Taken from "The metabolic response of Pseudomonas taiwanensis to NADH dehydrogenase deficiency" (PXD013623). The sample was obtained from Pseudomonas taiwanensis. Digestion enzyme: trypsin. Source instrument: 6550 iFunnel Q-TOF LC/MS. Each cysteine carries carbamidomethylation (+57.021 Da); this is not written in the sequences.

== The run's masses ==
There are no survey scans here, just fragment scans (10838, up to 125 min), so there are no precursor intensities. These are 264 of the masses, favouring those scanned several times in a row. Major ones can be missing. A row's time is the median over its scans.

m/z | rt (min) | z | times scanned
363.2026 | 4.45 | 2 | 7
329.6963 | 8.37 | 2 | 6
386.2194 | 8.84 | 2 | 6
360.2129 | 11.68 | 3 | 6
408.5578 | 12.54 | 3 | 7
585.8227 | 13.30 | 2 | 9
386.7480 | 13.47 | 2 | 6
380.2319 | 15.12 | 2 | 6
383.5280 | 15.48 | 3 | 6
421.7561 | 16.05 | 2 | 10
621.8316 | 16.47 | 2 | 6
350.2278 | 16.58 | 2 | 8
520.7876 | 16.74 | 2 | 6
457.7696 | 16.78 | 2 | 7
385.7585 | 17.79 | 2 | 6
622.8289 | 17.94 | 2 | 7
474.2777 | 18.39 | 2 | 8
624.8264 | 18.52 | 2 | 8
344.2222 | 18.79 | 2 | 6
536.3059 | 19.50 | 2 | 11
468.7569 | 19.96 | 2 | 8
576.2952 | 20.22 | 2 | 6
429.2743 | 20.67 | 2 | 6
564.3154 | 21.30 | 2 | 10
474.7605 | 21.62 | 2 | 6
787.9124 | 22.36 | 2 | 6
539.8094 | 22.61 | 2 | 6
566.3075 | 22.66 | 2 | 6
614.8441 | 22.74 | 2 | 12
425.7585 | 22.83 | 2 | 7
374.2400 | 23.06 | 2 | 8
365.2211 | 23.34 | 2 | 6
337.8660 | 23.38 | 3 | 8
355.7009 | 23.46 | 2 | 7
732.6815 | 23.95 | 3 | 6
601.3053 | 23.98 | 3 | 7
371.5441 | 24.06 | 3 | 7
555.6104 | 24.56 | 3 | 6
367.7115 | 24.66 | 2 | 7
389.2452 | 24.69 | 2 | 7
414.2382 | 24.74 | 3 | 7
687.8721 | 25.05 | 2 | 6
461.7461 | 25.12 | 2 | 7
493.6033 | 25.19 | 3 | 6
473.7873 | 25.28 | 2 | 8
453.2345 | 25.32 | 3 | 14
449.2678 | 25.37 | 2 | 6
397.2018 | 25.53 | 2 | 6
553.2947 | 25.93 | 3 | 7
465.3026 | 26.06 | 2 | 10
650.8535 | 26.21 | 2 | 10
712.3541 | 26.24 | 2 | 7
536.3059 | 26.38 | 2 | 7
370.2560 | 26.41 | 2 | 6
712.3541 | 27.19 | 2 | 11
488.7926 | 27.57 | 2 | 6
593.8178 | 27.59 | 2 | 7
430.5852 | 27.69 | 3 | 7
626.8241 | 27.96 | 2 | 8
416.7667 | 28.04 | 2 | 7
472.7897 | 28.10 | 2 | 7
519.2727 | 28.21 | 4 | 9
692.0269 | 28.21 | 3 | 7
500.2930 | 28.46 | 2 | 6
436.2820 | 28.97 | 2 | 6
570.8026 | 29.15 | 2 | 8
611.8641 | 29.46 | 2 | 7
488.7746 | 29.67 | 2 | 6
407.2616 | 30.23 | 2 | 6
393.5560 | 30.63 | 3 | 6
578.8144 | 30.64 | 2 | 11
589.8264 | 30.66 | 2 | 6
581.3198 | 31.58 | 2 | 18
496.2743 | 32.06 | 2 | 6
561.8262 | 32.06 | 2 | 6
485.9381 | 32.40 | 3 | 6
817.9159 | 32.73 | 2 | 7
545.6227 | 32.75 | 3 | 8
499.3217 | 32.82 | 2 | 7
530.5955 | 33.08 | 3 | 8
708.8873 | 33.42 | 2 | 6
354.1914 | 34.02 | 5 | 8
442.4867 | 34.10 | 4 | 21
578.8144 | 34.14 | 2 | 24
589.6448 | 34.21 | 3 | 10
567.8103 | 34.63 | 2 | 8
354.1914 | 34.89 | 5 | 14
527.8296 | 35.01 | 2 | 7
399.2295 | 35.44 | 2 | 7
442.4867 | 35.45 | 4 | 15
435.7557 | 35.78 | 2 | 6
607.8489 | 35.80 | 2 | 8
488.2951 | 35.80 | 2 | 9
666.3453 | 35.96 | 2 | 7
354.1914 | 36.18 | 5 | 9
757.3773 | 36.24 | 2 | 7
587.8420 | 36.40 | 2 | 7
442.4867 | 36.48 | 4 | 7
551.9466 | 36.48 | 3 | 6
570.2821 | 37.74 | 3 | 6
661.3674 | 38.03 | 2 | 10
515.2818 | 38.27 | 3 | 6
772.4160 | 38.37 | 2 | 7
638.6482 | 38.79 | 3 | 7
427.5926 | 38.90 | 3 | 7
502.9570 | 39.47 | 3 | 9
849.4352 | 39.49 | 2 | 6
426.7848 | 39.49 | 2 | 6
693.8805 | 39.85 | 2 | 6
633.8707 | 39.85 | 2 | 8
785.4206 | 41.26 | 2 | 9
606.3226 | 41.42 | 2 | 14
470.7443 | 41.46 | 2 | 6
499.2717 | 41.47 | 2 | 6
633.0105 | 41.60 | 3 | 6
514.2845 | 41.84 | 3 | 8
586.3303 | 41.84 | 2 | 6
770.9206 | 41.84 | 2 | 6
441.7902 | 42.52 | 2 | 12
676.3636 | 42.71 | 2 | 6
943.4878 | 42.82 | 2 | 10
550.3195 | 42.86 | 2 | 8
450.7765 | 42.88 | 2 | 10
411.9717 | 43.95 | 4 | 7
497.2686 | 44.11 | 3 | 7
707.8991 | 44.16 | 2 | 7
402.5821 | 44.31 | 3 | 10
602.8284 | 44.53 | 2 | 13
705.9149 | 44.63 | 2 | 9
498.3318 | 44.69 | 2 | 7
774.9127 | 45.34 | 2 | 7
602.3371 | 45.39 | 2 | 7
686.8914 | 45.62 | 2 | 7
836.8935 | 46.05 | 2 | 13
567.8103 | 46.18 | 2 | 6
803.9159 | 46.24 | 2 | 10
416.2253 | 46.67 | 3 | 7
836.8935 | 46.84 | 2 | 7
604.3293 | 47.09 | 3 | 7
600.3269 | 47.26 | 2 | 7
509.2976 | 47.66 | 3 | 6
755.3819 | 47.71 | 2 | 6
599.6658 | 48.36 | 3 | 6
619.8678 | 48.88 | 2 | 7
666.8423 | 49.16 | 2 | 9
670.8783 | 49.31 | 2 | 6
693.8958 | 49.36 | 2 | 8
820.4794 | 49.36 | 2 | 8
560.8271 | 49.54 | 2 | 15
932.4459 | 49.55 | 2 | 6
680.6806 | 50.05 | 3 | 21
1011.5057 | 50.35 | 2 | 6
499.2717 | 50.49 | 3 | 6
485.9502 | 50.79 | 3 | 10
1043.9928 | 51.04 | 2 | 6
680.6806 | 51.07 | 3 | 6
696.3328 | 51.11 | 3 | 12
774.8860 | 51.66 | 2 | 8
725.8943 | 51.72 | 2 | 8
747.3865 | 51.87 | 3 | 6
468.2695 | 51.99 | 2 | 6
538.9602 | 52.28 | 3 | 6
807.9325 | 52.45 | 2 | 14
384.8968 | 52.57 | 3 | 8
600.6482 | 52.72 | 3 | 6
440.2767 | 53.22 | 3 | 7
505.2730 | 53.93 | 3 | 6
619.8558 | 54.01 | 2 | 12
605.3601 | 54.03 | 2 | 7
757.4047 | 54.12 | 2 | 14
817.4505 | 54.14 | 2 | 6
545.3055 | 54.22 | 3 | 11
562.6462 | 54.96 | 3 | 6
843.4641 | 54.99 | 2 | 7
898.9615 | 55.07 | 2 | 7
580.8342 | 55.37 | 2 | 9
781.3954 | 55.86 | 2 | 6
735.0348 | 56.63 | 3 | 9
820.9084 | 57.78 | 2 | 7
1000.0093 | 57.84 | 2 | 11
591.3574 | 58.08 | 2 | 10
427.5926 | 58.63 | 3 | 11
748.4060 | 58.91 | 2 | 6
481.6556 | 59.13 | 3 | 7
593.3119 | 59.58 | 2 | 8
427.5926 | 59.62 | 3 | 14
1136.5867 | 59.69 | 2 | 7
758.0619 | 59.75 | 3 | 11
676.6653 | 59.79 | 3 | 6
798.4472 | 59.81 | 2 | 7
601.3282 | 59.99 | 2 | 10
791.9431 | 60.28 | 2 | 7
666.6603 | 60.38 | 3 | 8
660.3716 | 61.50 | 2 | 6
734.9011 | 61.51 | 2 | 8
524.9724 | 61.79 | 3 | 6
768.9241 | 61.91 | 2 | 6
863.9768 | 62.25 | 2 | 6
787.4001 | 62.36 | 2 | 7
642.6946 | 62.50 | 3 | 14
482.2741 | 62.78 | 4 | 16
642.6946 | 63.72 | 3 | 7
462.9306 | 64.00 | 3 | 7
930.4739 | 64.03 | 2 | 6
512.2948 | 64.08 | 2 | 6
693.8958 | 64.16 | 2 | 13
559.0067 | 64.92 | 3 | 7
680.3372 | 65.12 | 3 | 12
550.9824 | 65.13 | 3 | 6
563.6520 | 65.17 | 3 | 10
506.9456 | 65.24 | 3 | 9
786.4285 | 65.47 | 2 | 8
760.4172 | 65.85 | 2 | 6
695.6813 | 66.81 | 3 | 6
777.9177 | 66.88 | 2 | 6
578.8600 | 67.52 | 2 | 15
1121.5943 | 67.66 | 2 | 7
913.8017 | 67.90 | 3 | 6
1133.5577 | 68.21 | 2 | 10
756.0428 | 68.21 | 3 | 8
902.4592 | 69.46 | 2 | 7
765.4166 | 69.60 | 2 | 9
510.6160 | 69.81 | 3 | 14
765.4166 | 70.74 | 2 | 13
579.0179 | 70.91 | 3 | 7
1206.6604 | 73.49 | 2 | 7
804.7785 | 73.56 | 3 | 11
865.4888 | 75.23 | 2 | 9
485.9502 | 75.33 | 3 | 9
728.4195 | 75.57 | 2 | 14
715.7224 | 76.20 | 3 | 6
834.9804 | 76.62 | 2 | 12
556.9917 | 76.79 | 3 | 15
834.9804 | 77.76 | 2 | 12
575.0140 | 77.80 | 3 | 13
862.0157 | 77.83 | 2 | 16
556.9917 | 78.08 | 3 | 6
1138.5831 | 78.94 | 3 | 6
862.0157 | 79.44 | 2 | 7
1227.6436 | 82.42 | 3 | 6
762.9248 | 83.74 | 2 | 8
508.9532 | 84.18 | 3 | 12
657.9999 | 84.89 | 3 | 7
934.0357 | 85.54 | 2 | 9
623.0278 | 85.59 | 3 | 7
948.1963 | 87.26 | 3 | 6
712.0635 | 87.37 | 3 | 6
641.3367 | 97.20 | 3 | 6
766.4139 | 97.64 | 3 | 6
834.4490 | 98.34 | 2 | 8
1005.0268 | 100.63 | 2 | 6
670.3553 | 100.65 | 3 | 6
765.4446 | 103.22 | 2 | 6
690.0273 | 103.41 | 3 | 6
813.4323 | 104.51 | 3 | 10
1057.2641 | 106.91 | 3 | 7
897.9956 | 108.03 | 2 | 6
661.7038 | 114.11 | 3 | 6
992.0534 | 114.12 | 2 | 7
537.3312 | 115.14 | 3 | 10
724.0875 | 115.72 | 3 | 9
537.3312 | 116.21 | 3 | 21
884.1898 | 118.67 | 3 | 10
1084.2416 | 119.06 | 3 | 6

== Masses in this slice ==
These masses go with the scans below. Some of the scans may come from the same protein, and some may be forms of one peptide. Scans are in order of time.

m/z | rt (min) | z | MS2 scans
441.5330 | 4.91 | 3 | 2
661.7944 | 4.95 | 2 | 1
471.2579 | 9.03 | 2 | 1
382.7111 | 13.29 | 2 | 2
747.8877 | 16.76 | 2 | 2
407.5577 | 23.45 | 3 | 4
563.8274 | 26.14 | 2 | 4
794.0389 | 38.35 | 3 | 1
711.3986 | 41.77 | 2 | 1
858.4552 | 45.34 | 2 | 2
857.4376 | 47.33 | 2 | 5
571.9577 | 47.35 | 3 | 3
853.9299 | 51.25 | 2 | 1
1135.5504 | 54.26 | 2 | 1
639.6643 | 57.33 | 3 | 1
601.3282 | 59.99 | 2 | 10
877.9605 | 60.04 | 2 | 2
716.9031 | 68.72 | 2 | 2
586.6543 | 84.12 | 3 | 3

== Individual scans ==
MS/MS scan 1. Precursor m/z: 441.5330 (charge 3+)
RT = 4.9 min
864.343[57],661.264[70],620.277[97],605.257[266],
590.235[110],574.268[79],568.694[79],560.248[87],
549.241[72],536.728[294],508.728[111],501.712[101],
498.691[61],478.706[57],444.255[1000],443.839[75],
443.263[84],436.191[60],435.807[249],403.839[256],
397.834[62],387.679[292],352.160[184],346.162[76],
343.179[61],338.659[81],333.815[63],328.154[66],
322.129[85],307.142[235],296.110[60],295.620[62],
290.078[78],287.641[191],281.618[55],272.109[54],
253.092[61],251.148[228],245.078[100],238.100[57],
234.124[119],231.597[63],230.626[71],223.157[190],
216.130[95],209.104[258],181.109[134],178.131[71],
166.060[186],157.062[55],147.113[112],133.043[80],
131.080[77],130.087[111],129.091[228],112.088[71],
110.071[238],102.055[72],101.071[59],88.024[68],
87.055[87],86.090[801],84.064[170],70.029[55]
Matches:
- LHAHDEANQCK | 99%
Peak assignments: 147.113 is y1 +K, 307.142 is y2 +C, 549.241 is y4 +NQ, 620.277 is y5 +A, 864.343 is y7 +DE, 536.728 is y9(2+) +AH, 605.257 is y10(2+) +H, 403.839 is y10(3+), 251.148 is b2 +LH, 574.268 is b5 +AHD, 287.641 is b5(2+), 352.160 is b6(2+) +E, 387.679 is b7(2+) +A, 508.728 is b9(2+) +NQ, 130.087 is y1-NH3, 436.191 is b8-NH3(2+), 223.157 is a2, 346.162 is internal HAH, 87.055 is Imm-N, 101.071 is Imm-Q, 102.055 is Imm-E, 110.071 is Imm-H, 133.043 is Imm-C(cam)

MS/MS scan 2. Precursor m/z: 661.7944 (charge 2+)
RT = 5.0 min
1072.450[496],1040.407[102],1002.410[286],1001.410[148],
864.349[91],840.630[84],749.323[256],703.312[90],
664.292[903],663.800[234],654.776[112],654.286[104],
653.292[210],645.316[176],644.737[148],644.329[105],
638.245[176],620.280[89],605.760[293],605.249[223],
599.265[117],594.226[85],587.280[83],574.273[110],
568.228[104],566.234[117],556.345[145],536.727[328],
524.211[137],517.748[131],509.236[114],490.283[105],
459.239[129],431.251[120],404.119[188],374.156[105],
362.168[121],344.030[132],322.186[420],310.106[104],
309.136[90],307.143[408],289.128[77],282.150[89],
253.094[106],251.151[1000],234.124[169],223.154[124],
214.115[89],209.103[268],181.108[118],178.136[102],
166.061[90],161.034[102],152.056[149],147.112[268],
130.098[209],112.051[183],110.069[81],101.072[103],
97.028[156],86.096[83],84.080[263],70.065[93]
The same neutral mass as scan 1, in a different charge state and at about the same time. Shared peaks include scan 1's b2, b5, y1, y2, y5, y7, y9(2+) and y10(2+).
Matches:
- LHAHDEANQCK | 99%
Peak assignments: 147.112 is y1 +K, 307.143 is y2 +C, 620.280 is y5 +ANQ, 749.323 is y6 +E, 864.349 is y7 +D, 1001.410 is y8 +H, 1072.450 is y9 +A, 536.727 is y9(2+), 605.249 is y10(2+) +H, 251.151 is b2 +LH, 322.186 is b3 +A, 574.273 is b5 +HD, 703.312 is b6 +E, 223.154 is a2, 653.292 is p-NH3(2+), 84.080 is Imm-K-NH3, 86.096 is Imm-L/I, 101.072 is Imm-Q, 110.069 is Imm-H

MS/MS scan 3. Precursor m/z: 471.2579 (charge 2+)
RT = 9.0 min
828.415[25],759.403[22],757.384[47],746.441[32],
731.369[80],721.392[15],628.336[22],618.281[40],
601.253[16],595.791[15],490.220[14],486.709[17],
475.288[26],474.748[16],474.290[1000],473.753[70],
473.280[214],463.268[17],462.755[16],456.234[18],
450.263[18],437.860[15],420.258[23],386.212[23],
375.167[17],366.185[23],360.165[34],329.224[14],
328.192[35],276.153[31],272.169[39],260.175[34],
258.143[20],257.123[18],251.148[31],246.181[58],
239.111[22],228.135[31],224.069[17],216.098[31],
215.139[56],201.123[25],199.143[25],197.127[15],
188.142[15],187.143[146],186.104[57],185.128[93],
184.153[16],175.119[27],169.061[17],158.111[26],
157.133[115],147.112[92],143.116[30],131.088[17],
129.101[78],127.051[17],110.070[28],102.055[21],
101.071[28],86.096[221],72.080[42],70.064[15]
Matches:
- LAEEINPR | 90%
Peak assignments: 175.119 is y1 +R, 272.169 is y2 +P, 386.212 is y3 +N, 628.336 is y5 +EI, 757.384 is y6 +E, 828.415 is y7 +A, 185.128 is b2 +LA, 157.133 is a2, 70.064 is Imm-P, 86.096 is Imm-L/I, 102.055 is Imm-E

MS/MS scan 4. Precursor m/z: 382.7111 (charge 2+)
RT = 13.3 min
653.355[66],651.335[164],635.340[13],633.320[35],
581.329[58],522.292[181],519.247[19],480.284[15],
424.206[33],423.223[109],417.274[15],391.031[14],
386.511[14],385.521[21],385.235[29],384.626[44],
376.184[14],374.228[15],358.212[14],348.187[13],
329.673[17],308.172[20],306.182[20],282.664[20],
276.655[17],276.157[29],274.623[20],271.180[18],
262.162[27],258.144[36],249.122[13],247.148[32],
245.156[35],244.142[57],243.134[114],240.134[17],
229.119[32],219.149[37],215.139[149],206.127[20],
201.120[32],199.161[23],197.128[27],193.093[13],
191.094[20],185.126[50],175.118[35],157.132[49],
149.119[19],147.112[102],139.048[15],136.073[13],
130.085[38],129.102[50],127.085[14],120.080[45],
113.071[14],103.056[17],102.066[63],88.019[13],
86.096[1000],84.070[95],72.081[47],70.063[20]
Matches: no peptide assigned

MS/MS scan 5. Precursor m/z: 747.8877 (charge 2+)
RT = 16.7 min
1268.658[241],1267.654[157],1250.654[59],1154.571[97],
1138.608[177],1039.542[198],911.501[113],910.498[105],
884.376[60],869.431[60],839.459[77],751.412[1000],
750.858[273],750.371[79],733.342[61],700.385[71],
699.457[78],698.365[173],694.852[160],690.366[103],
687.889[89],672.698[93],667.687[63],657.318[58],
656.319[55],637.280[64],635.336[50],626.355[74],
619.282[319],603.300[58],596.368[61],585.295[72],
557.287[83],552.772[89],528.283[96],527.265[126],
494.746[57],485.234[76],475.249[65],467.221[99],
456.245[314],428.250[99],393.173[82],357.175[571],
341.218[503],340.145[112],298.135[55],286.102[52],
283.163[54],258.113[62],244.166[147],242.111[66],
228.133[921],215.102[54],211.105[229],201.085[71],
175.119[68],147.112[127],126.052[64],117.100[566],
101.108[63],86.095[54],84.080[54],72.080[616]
Matches:
- VQEVEANVVADPPK | 99%
Peak assignments: 147.112 is y1 +K, 244.166 is y2 +P, 341.218 is y3 +P, 626.355 is y6 +VAD, 839.459 is y8 +NV, 910.498 is y9 +A, 1138.608 is y11 +VE, 1267.654 is y12 +E, 698.365 is y13(2+) +Q, 228.133 is b2 +VQ, 357.175 is b3 +E, 456.245 is b4 +V, 585.295 is b5 +E, 656.319 is b6 +A, 869.431 is b8 +NV, 1039.542 is b10 +VA, 1154.571 is b11 +D, 211.105 is b2-NH3, 340.145 is b3-NH3, 428.250 is a4, 201.085 is internal EA, 72.080 is Imm-V, 84.080 is Imm-K-NH3, 101.108 is Imm-K, 911.501 is y9 iso1, 1268.658 is y12 iso1

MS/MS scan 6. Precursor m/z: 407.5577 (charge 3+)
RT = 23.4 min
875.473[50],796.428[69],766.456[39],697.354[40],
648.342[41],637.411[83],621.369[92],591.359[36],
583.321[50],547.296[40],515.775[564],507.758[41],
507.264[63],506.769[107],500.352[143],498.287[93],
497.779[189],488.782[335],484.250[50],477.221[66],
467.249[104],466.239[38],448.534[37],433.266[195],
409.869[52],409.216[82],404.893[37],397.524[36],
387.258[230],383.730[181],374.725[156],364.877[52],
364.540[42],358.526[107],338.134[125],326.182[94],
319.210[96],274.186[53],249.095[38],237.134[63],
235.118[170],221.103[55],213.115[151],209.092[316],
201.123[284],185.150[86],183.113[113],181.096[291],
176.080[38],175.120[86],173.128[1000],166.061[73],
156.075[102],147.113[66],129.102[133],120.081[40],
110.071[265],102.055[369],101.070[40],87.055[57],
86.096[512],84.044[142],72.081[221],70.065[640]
Matches:
- EPEVEHILVR | 99%
Peak assignments: 175.120 is y1 +R, 274.186 is y2 +V, 500.352 is y4 +IL, 637.411 is y5 +H, 319.210 is y5(2+), 766.456 is y6 +E, 383.730 is y6(2+), 433.266 is y7(2+) +V, 497.779 is y8(2+) +E, 374.725 is y6-H2O(2+), 488.782 is y8-H2O(2+), 209.092 is b2-H2O, 338.134 is b3-H2O, 102.055 is a1, 70.065 is Imm-P, 72.081 is Imm-V, 84.044 is Imm-E-H2O, 86.096 is Imm-L/I, 110.071 is Imm-H

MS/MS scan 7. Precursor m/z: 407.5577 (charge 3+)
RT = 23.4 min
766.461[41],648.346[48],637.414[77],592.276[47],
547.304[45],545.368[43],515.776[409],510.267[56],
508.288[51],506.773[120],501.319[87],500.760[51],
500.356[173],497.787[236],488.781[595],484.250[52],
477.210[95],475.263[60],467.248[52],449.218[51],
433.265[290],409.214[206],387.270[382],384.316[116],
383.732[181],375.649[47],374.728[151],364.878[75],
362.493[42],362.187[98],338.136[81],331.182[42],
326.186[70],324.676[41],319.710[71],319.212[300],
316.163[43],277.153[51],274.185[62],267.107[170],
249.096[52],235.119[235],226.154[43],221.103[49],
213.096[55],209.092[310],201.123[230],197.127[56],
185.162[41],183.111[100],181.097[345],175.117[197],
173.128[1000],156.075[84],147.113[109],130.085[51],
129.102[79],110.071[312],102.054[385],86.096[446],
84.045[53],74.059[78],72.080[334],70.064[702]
Same precursor as scan 6 and at about the same time. Recurring here: that scan's y2, y4, y5, y5(2+), y6, y6(2+), y7(2+) and y8(2+).
Matches:
- EPEVEHILVR | 99%
Peak assignments: 175.117 is y1 +R, 274.185 is y2 +V, 387.270 is y3 +L, 500.356 is y4 +I, 637.414 is y5 +H, 319.212 is y5(2+), 766.461 is y6 +E, 383.732 is y6(2+), 433.265 is y7(2+) +V, 497.787 is y8(2+) +E, 374.728 is y6-H2O(2+), 488.781 is y8-H2O(2+), 209.092 is b2-H2O, 338.136 is b3-H2O, 102.054 is a1, 249.096 is internal EH-H2O, 267.107 is internal EH, 592.276 is internal PEVEH, 70.064 is Imm-P, 72.080 is Imm-V, 84.045 is Imm-E-H2O, 86.096 is Imm-L/I, 110.071 is Imm-H

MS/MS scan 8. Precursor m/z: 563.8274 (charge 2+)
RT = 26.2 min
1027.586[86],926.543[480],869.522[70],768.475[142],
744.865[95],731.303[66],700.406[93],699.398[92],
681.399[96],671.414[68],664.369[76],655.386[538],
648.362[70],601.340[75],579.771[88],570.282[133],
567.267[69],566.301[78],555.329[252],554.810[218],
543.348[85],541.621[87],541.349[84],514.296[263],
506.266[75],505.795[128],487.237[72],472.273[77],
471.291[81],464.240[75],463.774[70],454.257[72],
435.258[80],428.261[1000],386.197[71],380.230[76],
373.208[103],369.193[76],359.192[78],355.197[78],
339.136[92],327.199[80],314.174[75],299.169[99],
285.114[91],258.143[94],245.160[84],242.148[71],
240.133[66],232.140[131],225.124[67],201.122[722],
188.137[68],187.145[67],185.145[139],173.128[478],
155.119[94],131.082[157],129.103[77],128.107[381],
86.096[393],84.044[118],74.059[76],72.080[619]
Matches:
- VTGTLNIPVGR | 99%
Peak assignments: 232.140 is y2 +GR, 428.261 is y4 +PV, 541.349 is y5 +I, 655.386 is y6 +N, 768.475 is y7 +L, 869.522 is y8 +T, 435.258 is y8(2+), 926.543 is y9 +G, 463.774 is y9(2+), 1027.586 is y10 +T, 514.296 is y10(2+), 201.122 is b2 +VT, 258.143 is b3 +G, 359.192 is b4 +T, 472.273 is b5 +L, 699.398 is b7 +NI, 505.795 is y10-NH3(2+), 240.133 is b3-H2O, 454.257 is b5-H2O, 681.399 is b7-H2O, 173.128 is a2, 555.329 is p-NH3(2+), 373.208 is internal TGTL, 72.080 is Imm-V, 74.059 is Imm-T, 86.096 is Imm-L/I

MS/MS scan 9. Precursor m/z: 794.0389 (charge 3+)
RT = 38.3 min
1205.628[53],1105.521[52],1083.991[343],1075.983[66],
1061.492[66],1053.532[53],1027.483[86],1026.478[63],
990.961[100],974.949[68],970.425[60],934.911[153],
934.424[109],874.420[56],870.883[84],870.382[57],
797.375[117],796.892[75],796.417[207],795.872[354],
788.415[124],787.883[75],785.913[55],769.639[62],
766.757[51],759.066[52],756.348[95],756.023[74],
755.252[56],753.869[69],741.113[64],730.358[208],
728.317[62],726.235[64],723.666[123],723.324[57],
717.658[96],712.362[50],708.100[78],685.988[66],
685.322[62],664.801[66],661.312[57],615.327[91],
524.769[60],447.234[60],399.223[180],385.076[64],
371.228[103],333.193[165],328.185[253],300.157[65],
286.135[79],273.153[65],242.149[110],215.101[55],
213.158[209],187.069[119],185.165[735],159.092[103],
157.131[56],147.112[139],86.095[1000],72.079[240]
Matches: no peptide assigned
Several fragments fit a peptide of similar m/z: LVDALQFHEEHGEVCPANWK, charge 3, m/z 793.71; its peaks: 147.112 is y1, 213.158 is b2, 328.185 is b3, 333.193 is y2, 399.223 is b4, 447.234 is y3, 615.327 is y5, 874.420 is y7, 1053.532 is b9

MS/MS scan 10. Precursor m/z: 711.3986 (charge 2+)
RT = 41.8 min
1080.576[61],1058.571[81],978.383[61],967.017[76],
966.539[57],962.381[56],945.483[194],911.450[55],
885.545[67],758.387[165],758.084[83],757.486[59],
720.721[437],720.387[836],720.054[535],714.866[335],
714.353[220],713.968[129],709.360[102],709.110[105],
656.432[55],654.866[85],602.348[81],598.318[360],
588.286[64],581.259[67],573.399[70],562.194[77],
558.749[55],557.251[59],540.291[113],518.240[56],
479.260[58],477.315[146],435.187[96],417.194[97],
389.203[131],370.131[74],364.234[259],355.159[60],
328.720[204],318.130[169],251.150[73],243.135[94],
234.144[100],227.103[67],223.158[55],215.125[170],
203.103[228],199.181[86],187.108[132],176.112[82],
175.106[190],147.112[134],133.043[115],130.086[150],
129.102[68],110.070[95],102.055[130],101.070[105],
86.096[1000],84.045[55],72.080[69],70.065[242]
Matches:
- IIHIDIDPASISK | 99%
Peak assignments: 147.112 is y1 +K, 234.144 is y2 +S, 602.348 is y6, 945.483 is y9 +DID, 1058.571 is y10 +I, 598.318 is y11(2+) +H, 654.866 is y12(2+) +I, 364.234 is b3 +IIH, 477.315 is b4 +I, 129.102 is y1-H2O, 130.086 is y1-NH3, 199.181 is a2, 479.260 is internal IHID, 70.065 is Imm-P, 86.096 is Imm-L/I, 110.070 is Imm-H

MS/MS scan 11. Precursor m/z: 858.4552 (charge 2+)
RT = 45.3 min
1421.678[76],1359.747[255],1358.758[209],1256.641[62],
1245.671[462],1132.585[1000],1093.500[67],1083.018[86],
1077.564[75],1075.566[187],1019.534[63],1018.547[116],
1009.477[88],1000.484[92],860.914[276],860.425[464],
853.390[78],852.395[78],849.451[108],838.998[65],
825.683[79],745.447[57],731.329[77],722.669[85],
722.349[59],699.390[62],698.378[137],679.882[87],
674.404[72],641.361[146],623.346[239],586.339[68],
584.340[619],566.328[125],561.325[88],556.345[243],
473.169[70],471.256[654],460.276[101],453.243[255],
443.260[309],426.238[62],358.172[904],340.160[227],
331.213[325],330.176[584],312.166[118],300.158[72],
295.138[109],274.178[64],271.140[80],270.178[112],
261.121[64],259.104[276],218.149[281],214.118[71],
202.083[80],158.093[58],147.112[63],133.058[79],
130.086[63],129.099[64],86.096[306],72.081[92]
Matches:
- SGGGVILGGGSEALTEIAK | 99%
Peak assignments: 147.112 is y1 +K, 218.149 is y2 +A, 460.276 is y4 +EI, 561.325 is y5 +T, 674.404 is y6 +L, 745.447 is y7 +A, 1018.547 is y10 +GSE, 1075.566 is y11 +G, 1132.585 is y12 +G, 1245.671 is y13 +L, 623.346 is y13(2+), 1358.758 is y14 +I, 679.882 is y14(2+), 202.083 is b3 +SGG, 259.104 is b4 +G, 358.172 is b5 +V, 471.256 is b6 +I, 584.340 is b7 +L, 641.361 is b8 +G, 698.378 is b9 +G, 1256.641 is b15, 130.086 is y1-NH3, 340.160 is b5-H2O, 453.243 is b6-H2O, 566.328 is b7-H2O, 330.176 is a5, 443.260 is a6, 556.345 is a7, 849.451 is p-H2O(2+), 214.118 is internal GGV, 271.140 is internal GGGV, 72.081 is Imm-V, 86.096 is Imm-L/I

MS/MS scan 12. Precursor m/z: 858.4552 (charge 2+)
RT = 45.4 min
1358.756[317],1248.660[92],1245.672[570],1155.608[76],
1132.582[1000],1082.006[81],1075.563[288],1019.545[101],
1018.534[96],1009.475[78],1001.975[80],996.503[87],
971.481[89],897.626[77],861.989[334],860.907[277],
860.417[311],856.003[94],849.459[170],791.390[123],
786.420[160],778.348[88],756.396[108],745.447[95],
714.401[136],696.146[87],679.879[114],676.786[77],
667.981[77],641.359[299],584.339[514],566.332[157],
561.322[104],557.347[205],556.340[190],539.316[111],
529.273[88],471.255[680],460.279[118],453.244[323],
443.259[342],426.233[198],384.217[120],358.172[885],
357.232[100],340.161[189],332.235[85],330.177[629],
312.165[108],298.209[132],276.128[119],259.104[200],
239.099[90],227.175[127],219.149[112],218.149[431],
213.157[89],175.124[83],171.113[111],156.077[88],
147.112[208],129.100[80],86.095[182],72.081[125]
The same precursor as scan 11 and at about the same time. Shared peaks include scan 11's y5, y7, y10, y11, y12, y13, y14 and y14(2+).
Matches:
- SGGGVILGGGSEALTEIAK | 99%
Peak assignments: 147.112 is y1 +K, 218.149 is y2 +A, 460.279 is y4 +EI, 561.322 is y5 +T, 745.447 is y7 +AL, 1018.534 is y10 +GSE, 1075.563 is y11 +G, 1132.582 is y12 +G, 1245.672 is y13 +L, 1358.756 is y14 +I, 679.879 is y14(2+), 259.104 is b4, 358.172 is b5 +V, 471.255 is b6 +I, 584.339 is b7 +L, 641.359 is b8 +G, 971.481 is b12, 1155.608 is b14 +AL, 529.273 is y11-H2O(2+), 340.161 is b5-H2O, 453.244 is b6-H2O, 566.332 is b7-H2O, 330.177 is a5, 443.259 is a6, 849.459 is p-H2O(2+), 171.113 is internal LG, 213.157 is internal VI, 227.175 is internal IL, 72.081 is Imm-V, 86.095 is Imm-L/I, 1019.545 is y10 iso1

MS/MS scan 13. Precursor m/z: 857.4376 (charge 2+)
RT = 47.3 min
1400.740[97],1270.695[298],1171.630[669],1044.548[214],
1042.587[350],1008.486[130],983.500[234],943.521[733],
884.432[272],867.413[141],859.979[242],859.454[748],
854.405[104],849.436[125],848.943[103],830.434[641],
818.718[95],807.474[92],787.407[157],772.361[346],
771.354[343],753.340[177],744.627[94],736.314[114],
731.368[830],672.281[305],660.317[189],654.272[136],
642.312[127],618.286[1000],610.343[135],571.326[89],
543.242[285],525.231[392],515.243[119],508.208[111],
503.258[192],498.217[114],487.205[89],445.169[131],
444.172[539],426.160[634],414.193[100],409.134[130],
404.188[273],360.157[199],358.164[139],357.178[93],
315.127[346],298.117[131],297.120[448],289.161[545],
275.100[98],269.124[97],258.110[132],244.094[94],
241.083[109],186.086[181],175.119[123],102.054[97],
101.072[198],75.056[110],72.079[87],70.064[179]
Matches:
- EGQEVEVLVLDVDNR | 98%
Peak assignments: 175.119 is y1 +R, 289.161 is y2 +N, 404.188 is y3 +D, 503.258 is y4 +V, 618.286 is y5 +D, 731.368 is y6 +L, 830.434 is y7 +V, 943.521 is y8 +L, 1042.587 is y9 +V, 1171.630 is y10 +E, 1270.695 is y11 +V, 315.127 is b3 +EGQ, 444.172 is b4 +E, 543.242 is b5 +V, 672.281 is b6 +E, 771.354 is b7 +V, 884.432 is b8 +L, 983.500 is b9 +V, 297.120 is b3-H2O, 426.160 is b4-H2O, 525.231 is b5-H2O, 654.272 is b6-H2O, 753.340 is b7-H2O, 867.413 is b8-NH3, 102.054 is a1, 515.243 is a5, 186.086 is internal GQ, 258.110 is internal QE, 357.178 is internal QEV, 72.079 is Imm-V, 101.072 is Imm-Q

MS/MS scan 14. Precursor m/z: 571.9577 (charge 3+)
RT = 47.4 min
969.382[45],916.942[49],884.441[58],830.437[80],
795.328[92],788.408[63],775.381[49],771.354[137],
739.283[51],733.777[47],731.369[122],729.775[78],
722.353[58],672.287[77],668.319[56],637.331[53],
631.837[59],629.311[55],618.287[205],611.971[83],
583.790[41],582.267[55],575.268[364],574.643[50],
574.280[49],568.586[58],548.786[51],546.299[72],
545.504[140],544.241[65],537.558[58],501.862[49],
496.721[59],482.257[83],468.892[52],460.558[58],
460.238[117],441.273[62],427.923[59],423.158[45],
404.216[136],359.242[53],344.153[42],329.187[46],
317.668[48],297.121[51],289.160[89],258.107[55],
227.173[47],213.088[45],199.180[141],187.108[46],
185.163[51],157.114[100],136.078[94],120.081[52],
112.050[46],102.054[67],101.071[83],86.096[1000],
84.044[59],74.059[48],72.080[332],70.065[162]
Same neutral mass as scan 13, in a different charge state and at about the same time. The peaks in common include that scan's b6, b7, b8, y2, y5, y6 and y7.
Matches:
- EGQEVEVLVLDVDNR | 90%
Peak assignments: 289.160 is y2 +NR, 618.287 is y5 +DVD, 731.369 is y6 +L, 830.437 is y7 +V, 672.287 is b6, 771.354 is b7 +V, 884.441 is b8 +L, 297.121 is b3-H2O, 102.054 is a1, 441.273 is internal VEVL, 72.080 is Imm-V, 84.044 is Imm-E-H2O, 86.096 is Imm-L/I, 101.071 is Imm-Q

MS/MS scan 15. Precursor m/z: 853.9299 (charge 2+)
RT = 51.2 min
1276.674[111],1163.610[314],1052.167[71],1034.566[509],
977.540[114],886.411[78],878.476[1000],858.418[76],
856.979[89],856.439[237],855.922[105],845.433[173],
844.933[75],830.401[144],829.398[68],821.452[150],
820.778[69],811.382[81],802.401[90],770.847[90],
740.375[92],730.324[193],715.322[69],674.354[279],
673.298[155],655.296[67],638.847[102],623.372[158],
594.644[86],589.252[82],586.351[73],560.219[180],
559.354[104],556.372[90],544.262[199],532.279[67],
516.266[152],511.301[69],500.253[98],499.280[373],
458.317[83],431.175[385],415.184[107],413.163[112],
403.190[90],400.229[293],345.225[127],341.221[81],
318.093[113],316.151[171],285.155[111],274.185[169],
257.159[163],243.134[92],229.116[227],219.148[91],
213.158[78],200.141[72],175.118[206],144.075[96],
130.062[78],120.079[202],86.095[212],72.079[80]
Matches:
- LDSDLEGVGFDTLAVR | 99%
Peak assignments: 175.118 is y1 +R, 274.185 is y2 +V, 345.225 is y3 +A, 458.317 is y4 +L, 559.354 is y5 +T, 821.452 is y7 +FD, 878.476 is y8 +G, 977.540 is y9 +V, 1034.566 is y10 +G, 1163.610 is y11 +E, 1276.674 is y12 +L, 638.847 is y12(2+), 229.116 is b2 +LD, 316.151 is b3 +S, 431.175 is b4 +D, 544.262 is b5 +L, 673.298 is b6 +E, 730.324 is b7 +G, 829.398 is b8 +V, 886.411 is b9 +G, 257.159 is y2-NH3, 413.163 is b4-H2O, 655.296 is b6-H2O, 811.382 is b8-H2O, 516.266 is a5, 858.418 is a9, 844.933 is p-H2O(2+), 845.433 is p-NH3(2+), 243.134 is internal LE, 318.093 is internal DSD, 415.184 is internal DLEG, 72.079 is Imm-V, 86.095 is Imm-L/I, 120.079 is Imm-F

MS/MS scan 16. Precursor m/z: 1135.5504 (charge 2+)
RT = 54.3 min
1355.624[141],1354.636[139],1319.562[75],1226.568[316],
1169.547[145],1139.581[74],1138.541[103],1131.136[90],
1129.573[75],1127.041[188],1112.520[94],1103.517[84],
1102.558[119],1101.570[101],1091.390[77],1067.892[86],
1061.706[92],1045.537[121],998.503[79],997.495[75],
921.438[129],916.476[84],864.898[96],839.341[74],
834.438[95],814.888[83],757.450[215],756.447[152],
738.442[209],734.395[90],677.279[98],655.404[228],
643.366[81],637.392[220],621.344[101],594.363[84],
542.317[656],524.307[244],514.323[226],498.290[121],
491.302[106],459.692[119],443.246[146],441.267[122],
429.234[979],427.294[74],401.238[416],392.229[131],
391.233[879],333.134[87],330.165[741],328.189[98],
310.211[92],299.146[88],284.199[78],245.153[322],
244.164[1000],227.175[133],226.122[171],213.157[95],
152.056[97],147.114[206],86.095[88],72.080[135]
Matches:
- TLDVILTCQGGDYTNEVFPK | 99%
Peak assignments: 147.114 is y1 +K, 244.164 is y2 +P, 391.233 is y3 +F, 834.438 is y7, 997.495 is y8 +Y, 1112.520 is y9 +D, 1169.547 is y10 +G, 1226.568 is y11 +G, 1354.636 is y12 +Q, 864.898 is y15(2+) +LTC, 921.438 is y16(2+) +I, 330.165 is b3 +TLD, 429.234 is b4 +V, 542.317 is b5 +I, 655.404 is b6 +L, 756.447 is b7 +T, 916.476 is b8 +C, 1101.570 is b10 +QG, 524.307 is b5-H2O, 637.392 is b6-H2O, 738.442 is b7-H2O, 401.238 is a4, 514.323 is a5, 1127.041 is p-NH3(2+), 213.157 is internal VI, 227.175 is internal IL, 427.294 is internal VILT, 441.267 is internal LDVI, 72.080 is Imm-V, 86.095 is Imm-L/I, 998.503 is y8 iso1

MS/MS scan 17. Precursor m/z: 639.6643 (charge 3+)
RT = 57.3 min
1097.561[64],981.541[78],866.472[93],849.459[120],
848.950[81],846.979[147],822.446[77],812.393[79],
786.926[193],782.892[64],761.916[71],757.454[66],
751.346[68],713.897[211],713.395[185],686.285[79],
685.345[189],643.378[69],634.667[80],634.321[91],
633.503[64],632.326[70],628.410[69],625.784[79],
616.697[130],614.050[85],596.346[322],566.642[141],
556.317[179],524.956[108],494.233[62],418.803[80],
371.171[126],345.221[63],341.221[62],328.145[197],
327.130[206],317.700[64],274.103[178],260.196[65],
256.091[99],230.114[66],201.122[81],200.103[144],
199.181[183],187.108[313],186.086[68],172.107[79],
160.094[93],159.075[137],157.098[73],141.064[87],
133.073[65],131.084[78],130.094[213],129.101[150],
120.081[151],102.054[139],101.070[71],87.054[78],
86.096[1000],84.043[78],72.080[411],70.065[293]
Matches:
- ADSAFFSPLSHEGILAVR | 90%
Peak assignments: 345.221 is y3 +AVR, 628.410 is y6 +GIL, 757.454 is y7 +E, 981.541 is y9 +SH, 596.346 is y11(2+) +PL, 713.395 is y13(2+) +FS, 786.926 is y14(2+) +F, 822.446 is y15(2+) +A, 274.103 is b3 +ADS, 256.091 is b3-H2O, 327.130 is b4-H2O, 159.075 is a2, 201.122 is internal LS, 70.065 is Imm-P, 72.080 is Imm-V, 84.043 is Imm-E-H2O, 86.096 is Imm-L/I, 102.054 is Imm-E, 120.081 is Imm-F, 713.897 is y13(2+) iso1

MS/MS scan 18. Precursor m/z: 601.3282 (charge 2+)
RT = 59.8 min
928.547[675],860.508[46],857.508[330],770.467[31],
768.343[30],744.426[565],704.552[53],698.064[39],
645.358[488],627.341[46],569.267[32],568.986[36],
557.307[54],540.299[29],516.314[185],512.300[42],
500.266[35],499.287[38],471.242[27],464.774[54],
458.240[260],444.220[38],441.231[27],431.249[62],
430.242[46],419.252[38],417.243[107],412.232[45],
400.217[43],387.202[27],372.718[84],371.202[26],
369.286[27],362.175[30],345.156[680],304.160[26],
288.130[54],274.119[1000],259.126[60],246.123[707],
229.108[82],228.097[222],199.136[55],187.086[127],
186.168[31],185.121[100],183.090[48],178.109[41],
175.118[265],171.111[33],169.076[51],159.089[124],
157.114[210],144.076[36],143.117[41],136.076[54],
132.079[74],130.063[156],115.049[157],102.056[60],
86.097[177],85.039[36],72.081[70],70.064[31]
Matches:
- SWALVEVLER | 99%
Peak assignments: 175.118 is y1 +R, 304.160 is y2 +E, 417.243 is y3 +L, 516.314 is y4 +V, 645.358 is y5 +E, 744.426 is y6 +V, 372.718 is y6(2+), 857.508 is y7 +L, 928.547 is y8 +A, 464.774 is y8(2+), 274.119 is b2 +SW, 345.156 is b3 +A, 458.240 is b4 +L, 557.307 is b5 +V, 400.217 is y3-NH3, 499.287 is y4-NH3, 627.341 is y5-H2O, 246.123 is a2, 430.242 is a4, 471.242 is internal EVLE, 72.081 is Imm-V, 86.097 is Imm-L/I, 102.056 is Imm-E, 159.089 is Imm-W

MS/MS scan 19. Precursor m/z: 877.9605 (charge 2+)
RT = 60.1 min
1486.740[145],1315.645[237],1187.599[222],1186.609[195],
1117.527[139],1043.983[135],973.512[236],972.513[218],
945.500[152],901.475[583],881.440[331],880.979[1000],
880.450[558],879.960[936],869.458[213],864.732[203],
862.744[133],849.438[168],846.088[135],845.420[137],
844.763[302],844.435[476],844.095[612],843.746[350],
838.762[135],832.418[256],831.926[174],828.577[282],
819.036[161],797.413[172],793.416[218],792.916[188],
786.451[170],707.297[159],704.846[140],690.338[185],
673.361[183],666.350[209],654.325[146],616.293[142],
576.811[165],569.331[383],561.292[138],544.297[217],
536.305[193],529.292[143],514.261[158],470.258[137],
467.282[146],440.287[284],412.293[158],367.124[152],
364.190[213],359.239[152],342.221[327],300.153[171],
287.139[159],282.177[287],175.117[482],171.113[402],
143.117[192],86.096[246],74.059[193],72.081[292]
Matches:
- VAVGLEDVADLQADLAR | 99%
Peak assignments: 175.117 is y1 +R, 359.239 is y3 +LA, 673.361 is y6 +QAD, 786.451 is y7 +L, 901.475 is y8 +D, 972.513 is y9 +A, 1186.609 is y11 +DV, 1315.645 is y12 +E, 792.916 is y15(2+) +VGL, 171.113 is b2 +VA, 440.287 is b5 +VGL, 569.331 is b6 +E, 666.350 is b7-H2O, 143.117 is a2, 412.293 is a5, 869.458 is p-NH3(2+), 300.153 is internal GLE, 72.081 is Imm-V, 86.096 is Imm-L/I, 793.416 is y15(2+) iso1, 973.512 is y9 iso1

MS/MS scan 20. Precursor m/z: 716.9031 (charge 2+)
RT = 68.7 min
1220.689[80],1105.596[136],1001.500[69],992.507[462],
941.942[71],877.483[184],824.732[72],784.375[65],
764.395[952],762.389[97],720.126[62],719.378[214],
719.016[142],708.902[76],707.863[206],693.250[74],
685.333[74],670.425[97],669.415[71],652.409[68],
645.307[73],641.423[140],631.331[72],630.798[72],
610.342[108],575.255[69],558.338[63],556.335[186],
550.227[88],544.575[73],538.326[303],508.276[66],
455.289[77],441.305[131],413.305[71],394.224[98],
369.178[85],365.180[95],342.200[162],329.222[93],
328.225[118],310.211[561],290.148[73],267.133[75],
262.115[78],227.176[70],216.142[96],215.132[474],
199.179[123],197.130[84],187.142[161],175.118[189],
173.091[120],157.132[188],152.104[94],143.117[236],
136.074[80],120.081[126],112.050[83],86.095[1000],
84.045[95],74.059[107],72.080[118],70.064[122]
Matches:
- LTLLDLPYTLDR | 99%
Peak assignments: 175.118 is y1 +R, 290.148 is y2 +D, 764.395 is y6, 877.483 is y7 +L, 992.507 is y8 +D, 1105.596 is y9 +L, 328.225 is b3 +LTL, 441.305 is b4 +L, 556.335 is b5 +D, 669.415 is b6 +L, 197.130 is b2-H2O, 310.211 is b3-H2O, 538.326 is b5-H2O, 187.142 is a2, 641.423 is a6, 199.179 is internal LL-CO, 227.176 is internal LL, 455.289 is internal LLDL, 70.064 is Imm-P, 74.059 is Imm-T, 86.095 is Imm-L/I, 136.074 is Imm-Y

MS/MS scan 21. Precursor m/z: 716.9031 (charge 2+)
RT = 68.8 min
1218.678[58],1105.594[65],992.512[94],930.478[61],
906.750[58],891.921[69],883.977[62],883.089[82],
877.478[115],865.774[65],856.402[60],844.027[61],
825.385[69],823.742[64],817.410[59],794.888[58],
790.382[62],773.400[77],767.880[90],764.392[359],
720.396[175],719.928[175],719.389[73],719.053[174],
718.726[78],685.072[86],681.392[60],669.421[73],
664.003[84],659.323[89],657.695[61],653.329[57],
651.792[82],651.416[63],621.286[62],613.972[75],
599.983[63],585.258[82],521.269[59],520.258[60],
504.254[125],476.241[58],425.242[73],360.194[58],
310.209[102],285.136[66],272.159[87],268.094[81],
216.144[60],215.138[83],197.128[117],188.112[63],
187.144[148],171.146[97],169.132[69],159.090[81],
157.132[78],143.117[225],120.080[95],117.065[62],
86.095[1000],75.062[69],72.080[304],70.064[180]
The same precursor as scan 20 and at about the same time. The peaks in common include that scan's b6, y6, y7, y8 and y9.
Matches:
- LTLLDLPYTLDR | 90%
Peak assignments: 764.392 is y6, 877.478 is y7 +L, 992.512 is y8 +D, 1105.594 is y9 +L, 1218.678 is y10 +L, 215.138 is b2 +LT, 669.421 is b6, 197.128 is b2-H2O, 310.209 is b3-H2O, 651.416 is b6-H2O, 187.144 is a2, 70.064 is Imm-P, 86.095 is Imm-L/I

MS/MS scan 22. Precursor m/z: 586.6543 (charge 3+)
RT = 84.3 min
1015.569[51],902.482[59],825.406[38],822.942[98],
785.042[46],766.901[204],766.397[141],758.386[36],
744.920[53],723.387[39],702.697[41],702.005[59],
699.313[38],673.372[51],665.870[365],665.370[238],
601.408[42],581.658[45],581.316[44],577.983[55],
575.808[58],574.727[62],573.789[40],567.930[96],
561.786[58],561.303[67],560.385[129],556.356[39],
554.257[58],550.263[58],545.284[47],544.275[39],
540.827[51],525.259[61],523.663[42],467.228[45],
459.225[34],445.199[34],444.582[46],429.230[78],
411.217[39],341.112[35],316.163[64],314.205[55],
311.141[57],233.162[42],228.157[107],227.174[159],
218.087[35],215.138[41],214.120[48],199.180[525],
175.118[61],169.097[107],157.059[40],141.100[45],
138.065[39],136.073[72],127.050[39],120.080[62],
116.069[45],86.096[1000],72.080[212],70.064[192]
Matches:
- LLSDPAFLDILTHFR | 99%
Peak assignments: 175.118 is y1 +R, 673.372 is y5, 581.316 is y9(2+), 665.370 is y11(2+) +PA, 766.397 is y13(2+) +SD, 822.942 is y14(2+) +L, 227.174 is b2 +LL, 314.205 is b3 +S, 429.230 is b4 +D, 411.217 is b4-H2O, 199.180 is a2, 141.100 is internal PA-CO, 169.097 is internal PA, 215.138 is internal LT, 316.163 is internal PAF, 544.275 is internal PAFLD, 70.064 is Imm-P, 86.096 is Imm-L/I, 120.080 is Imm-F, 665.870 is y11(2+) iso1, 766.901 is y13(2+) iso1

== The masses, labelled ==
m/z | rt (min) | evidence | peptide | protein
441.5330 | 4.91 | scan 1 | LHAHDEANQCK | rpsQ
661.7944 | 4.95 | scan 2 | LHAHDEANQCK | rpsQ
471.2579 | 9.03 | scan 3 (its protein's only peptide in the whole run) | LAEEINPR | Rsd/AlgQ family anti-sigma factor (A0A7L9GKP6) (rests on one peptide)
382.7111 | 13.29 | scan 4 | unlabelled | -
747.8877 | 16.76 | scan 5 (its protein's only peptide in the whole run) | VQEVEANVVADPPK | Transcriptional regulator SutA RNAP-binding domain-containing protein (A0ABR6VCR7) (rests on one peptide)
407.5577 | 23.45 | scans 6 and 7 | EPEVEHILVR | Acetolactate synthase (A0ABR6VE91)
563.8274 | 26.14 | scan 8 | VTGTLNIPVGR | asd
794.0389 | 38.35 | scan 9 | unlabelled | -
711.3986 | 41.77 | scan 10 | IIHIDIDPASISK | Acetolactate synthase (A0ABR6VE91)
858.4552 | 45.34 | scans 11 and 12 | SGGGVILGGGSEALTEIAK | Acetolactate synthase (A0ABR6VE91)
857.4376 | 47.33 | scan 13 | EGQEVEVLVLDVDNR | pnp
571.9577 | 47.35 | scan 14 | EGQEVEVLVLDVDNR | pnp
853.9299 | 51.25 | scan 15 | LDSDLEGVGFDTLAVR | metZ
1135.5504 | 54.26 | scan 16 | TLDVILTCQGGDYTNEVFPK | asd
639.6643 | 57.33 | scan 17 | ADSAFFSPLSHEGILAVR | Folate-binding protein YgfZ (A0ABR6V8J2)
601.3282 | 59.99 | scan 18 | SWALVEVLER | rpsQ
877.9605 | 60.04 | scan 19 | VAVGLEDVADLQADLAR | metZ
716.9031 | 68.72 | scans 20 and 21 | LTLLDLPYTLDR | Folate-binding protein YgfZ (A0ABR6V8J2)
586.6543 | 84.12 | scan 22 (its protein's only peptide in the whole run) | LLSDPAFLDILTHFR | 1-acyl-sn-glycerol-3-phosphate acyltransferase (A0A7L9GHB3) (rests on one peptide)

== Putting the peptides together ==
- Scans 1, 2 and 18: 2 peptides of 30S ribosomal protein S17 (rpsQ, A0ABR6VE55). These scans cover residues 47-57 and 75-84 of its 88 residues.
- Scans 6, 7, 10, 11 and 12: 3 peptides of Acetolactate synthase (HU747_24990, A0ABR6VE91). These scans cover residues 40-49, 213-231 and 300-312 of its 574 residues.
- Scans 8 and 16: 2 peptides of Aspartate-semialdehyde dehydrogenase (asd, A0A7L9G9M3). These scans cover residues 65-84 and 322-332 of its 370 residues.
- Scans 15 and 19: 2 peptides of O-succinylhomoserine sulfhydrylase (metZ, A0A7L9G9N2). These scans cover residues 10-25 and 382-398 of its 403 residues.
- Scans 17, 20 and 21: 2 peptides of Folate-binding protein YgfZ (HU747_14630, A0ABR6V8J2). These scans cover residues 2-19 and 296-307 of its 313 residues.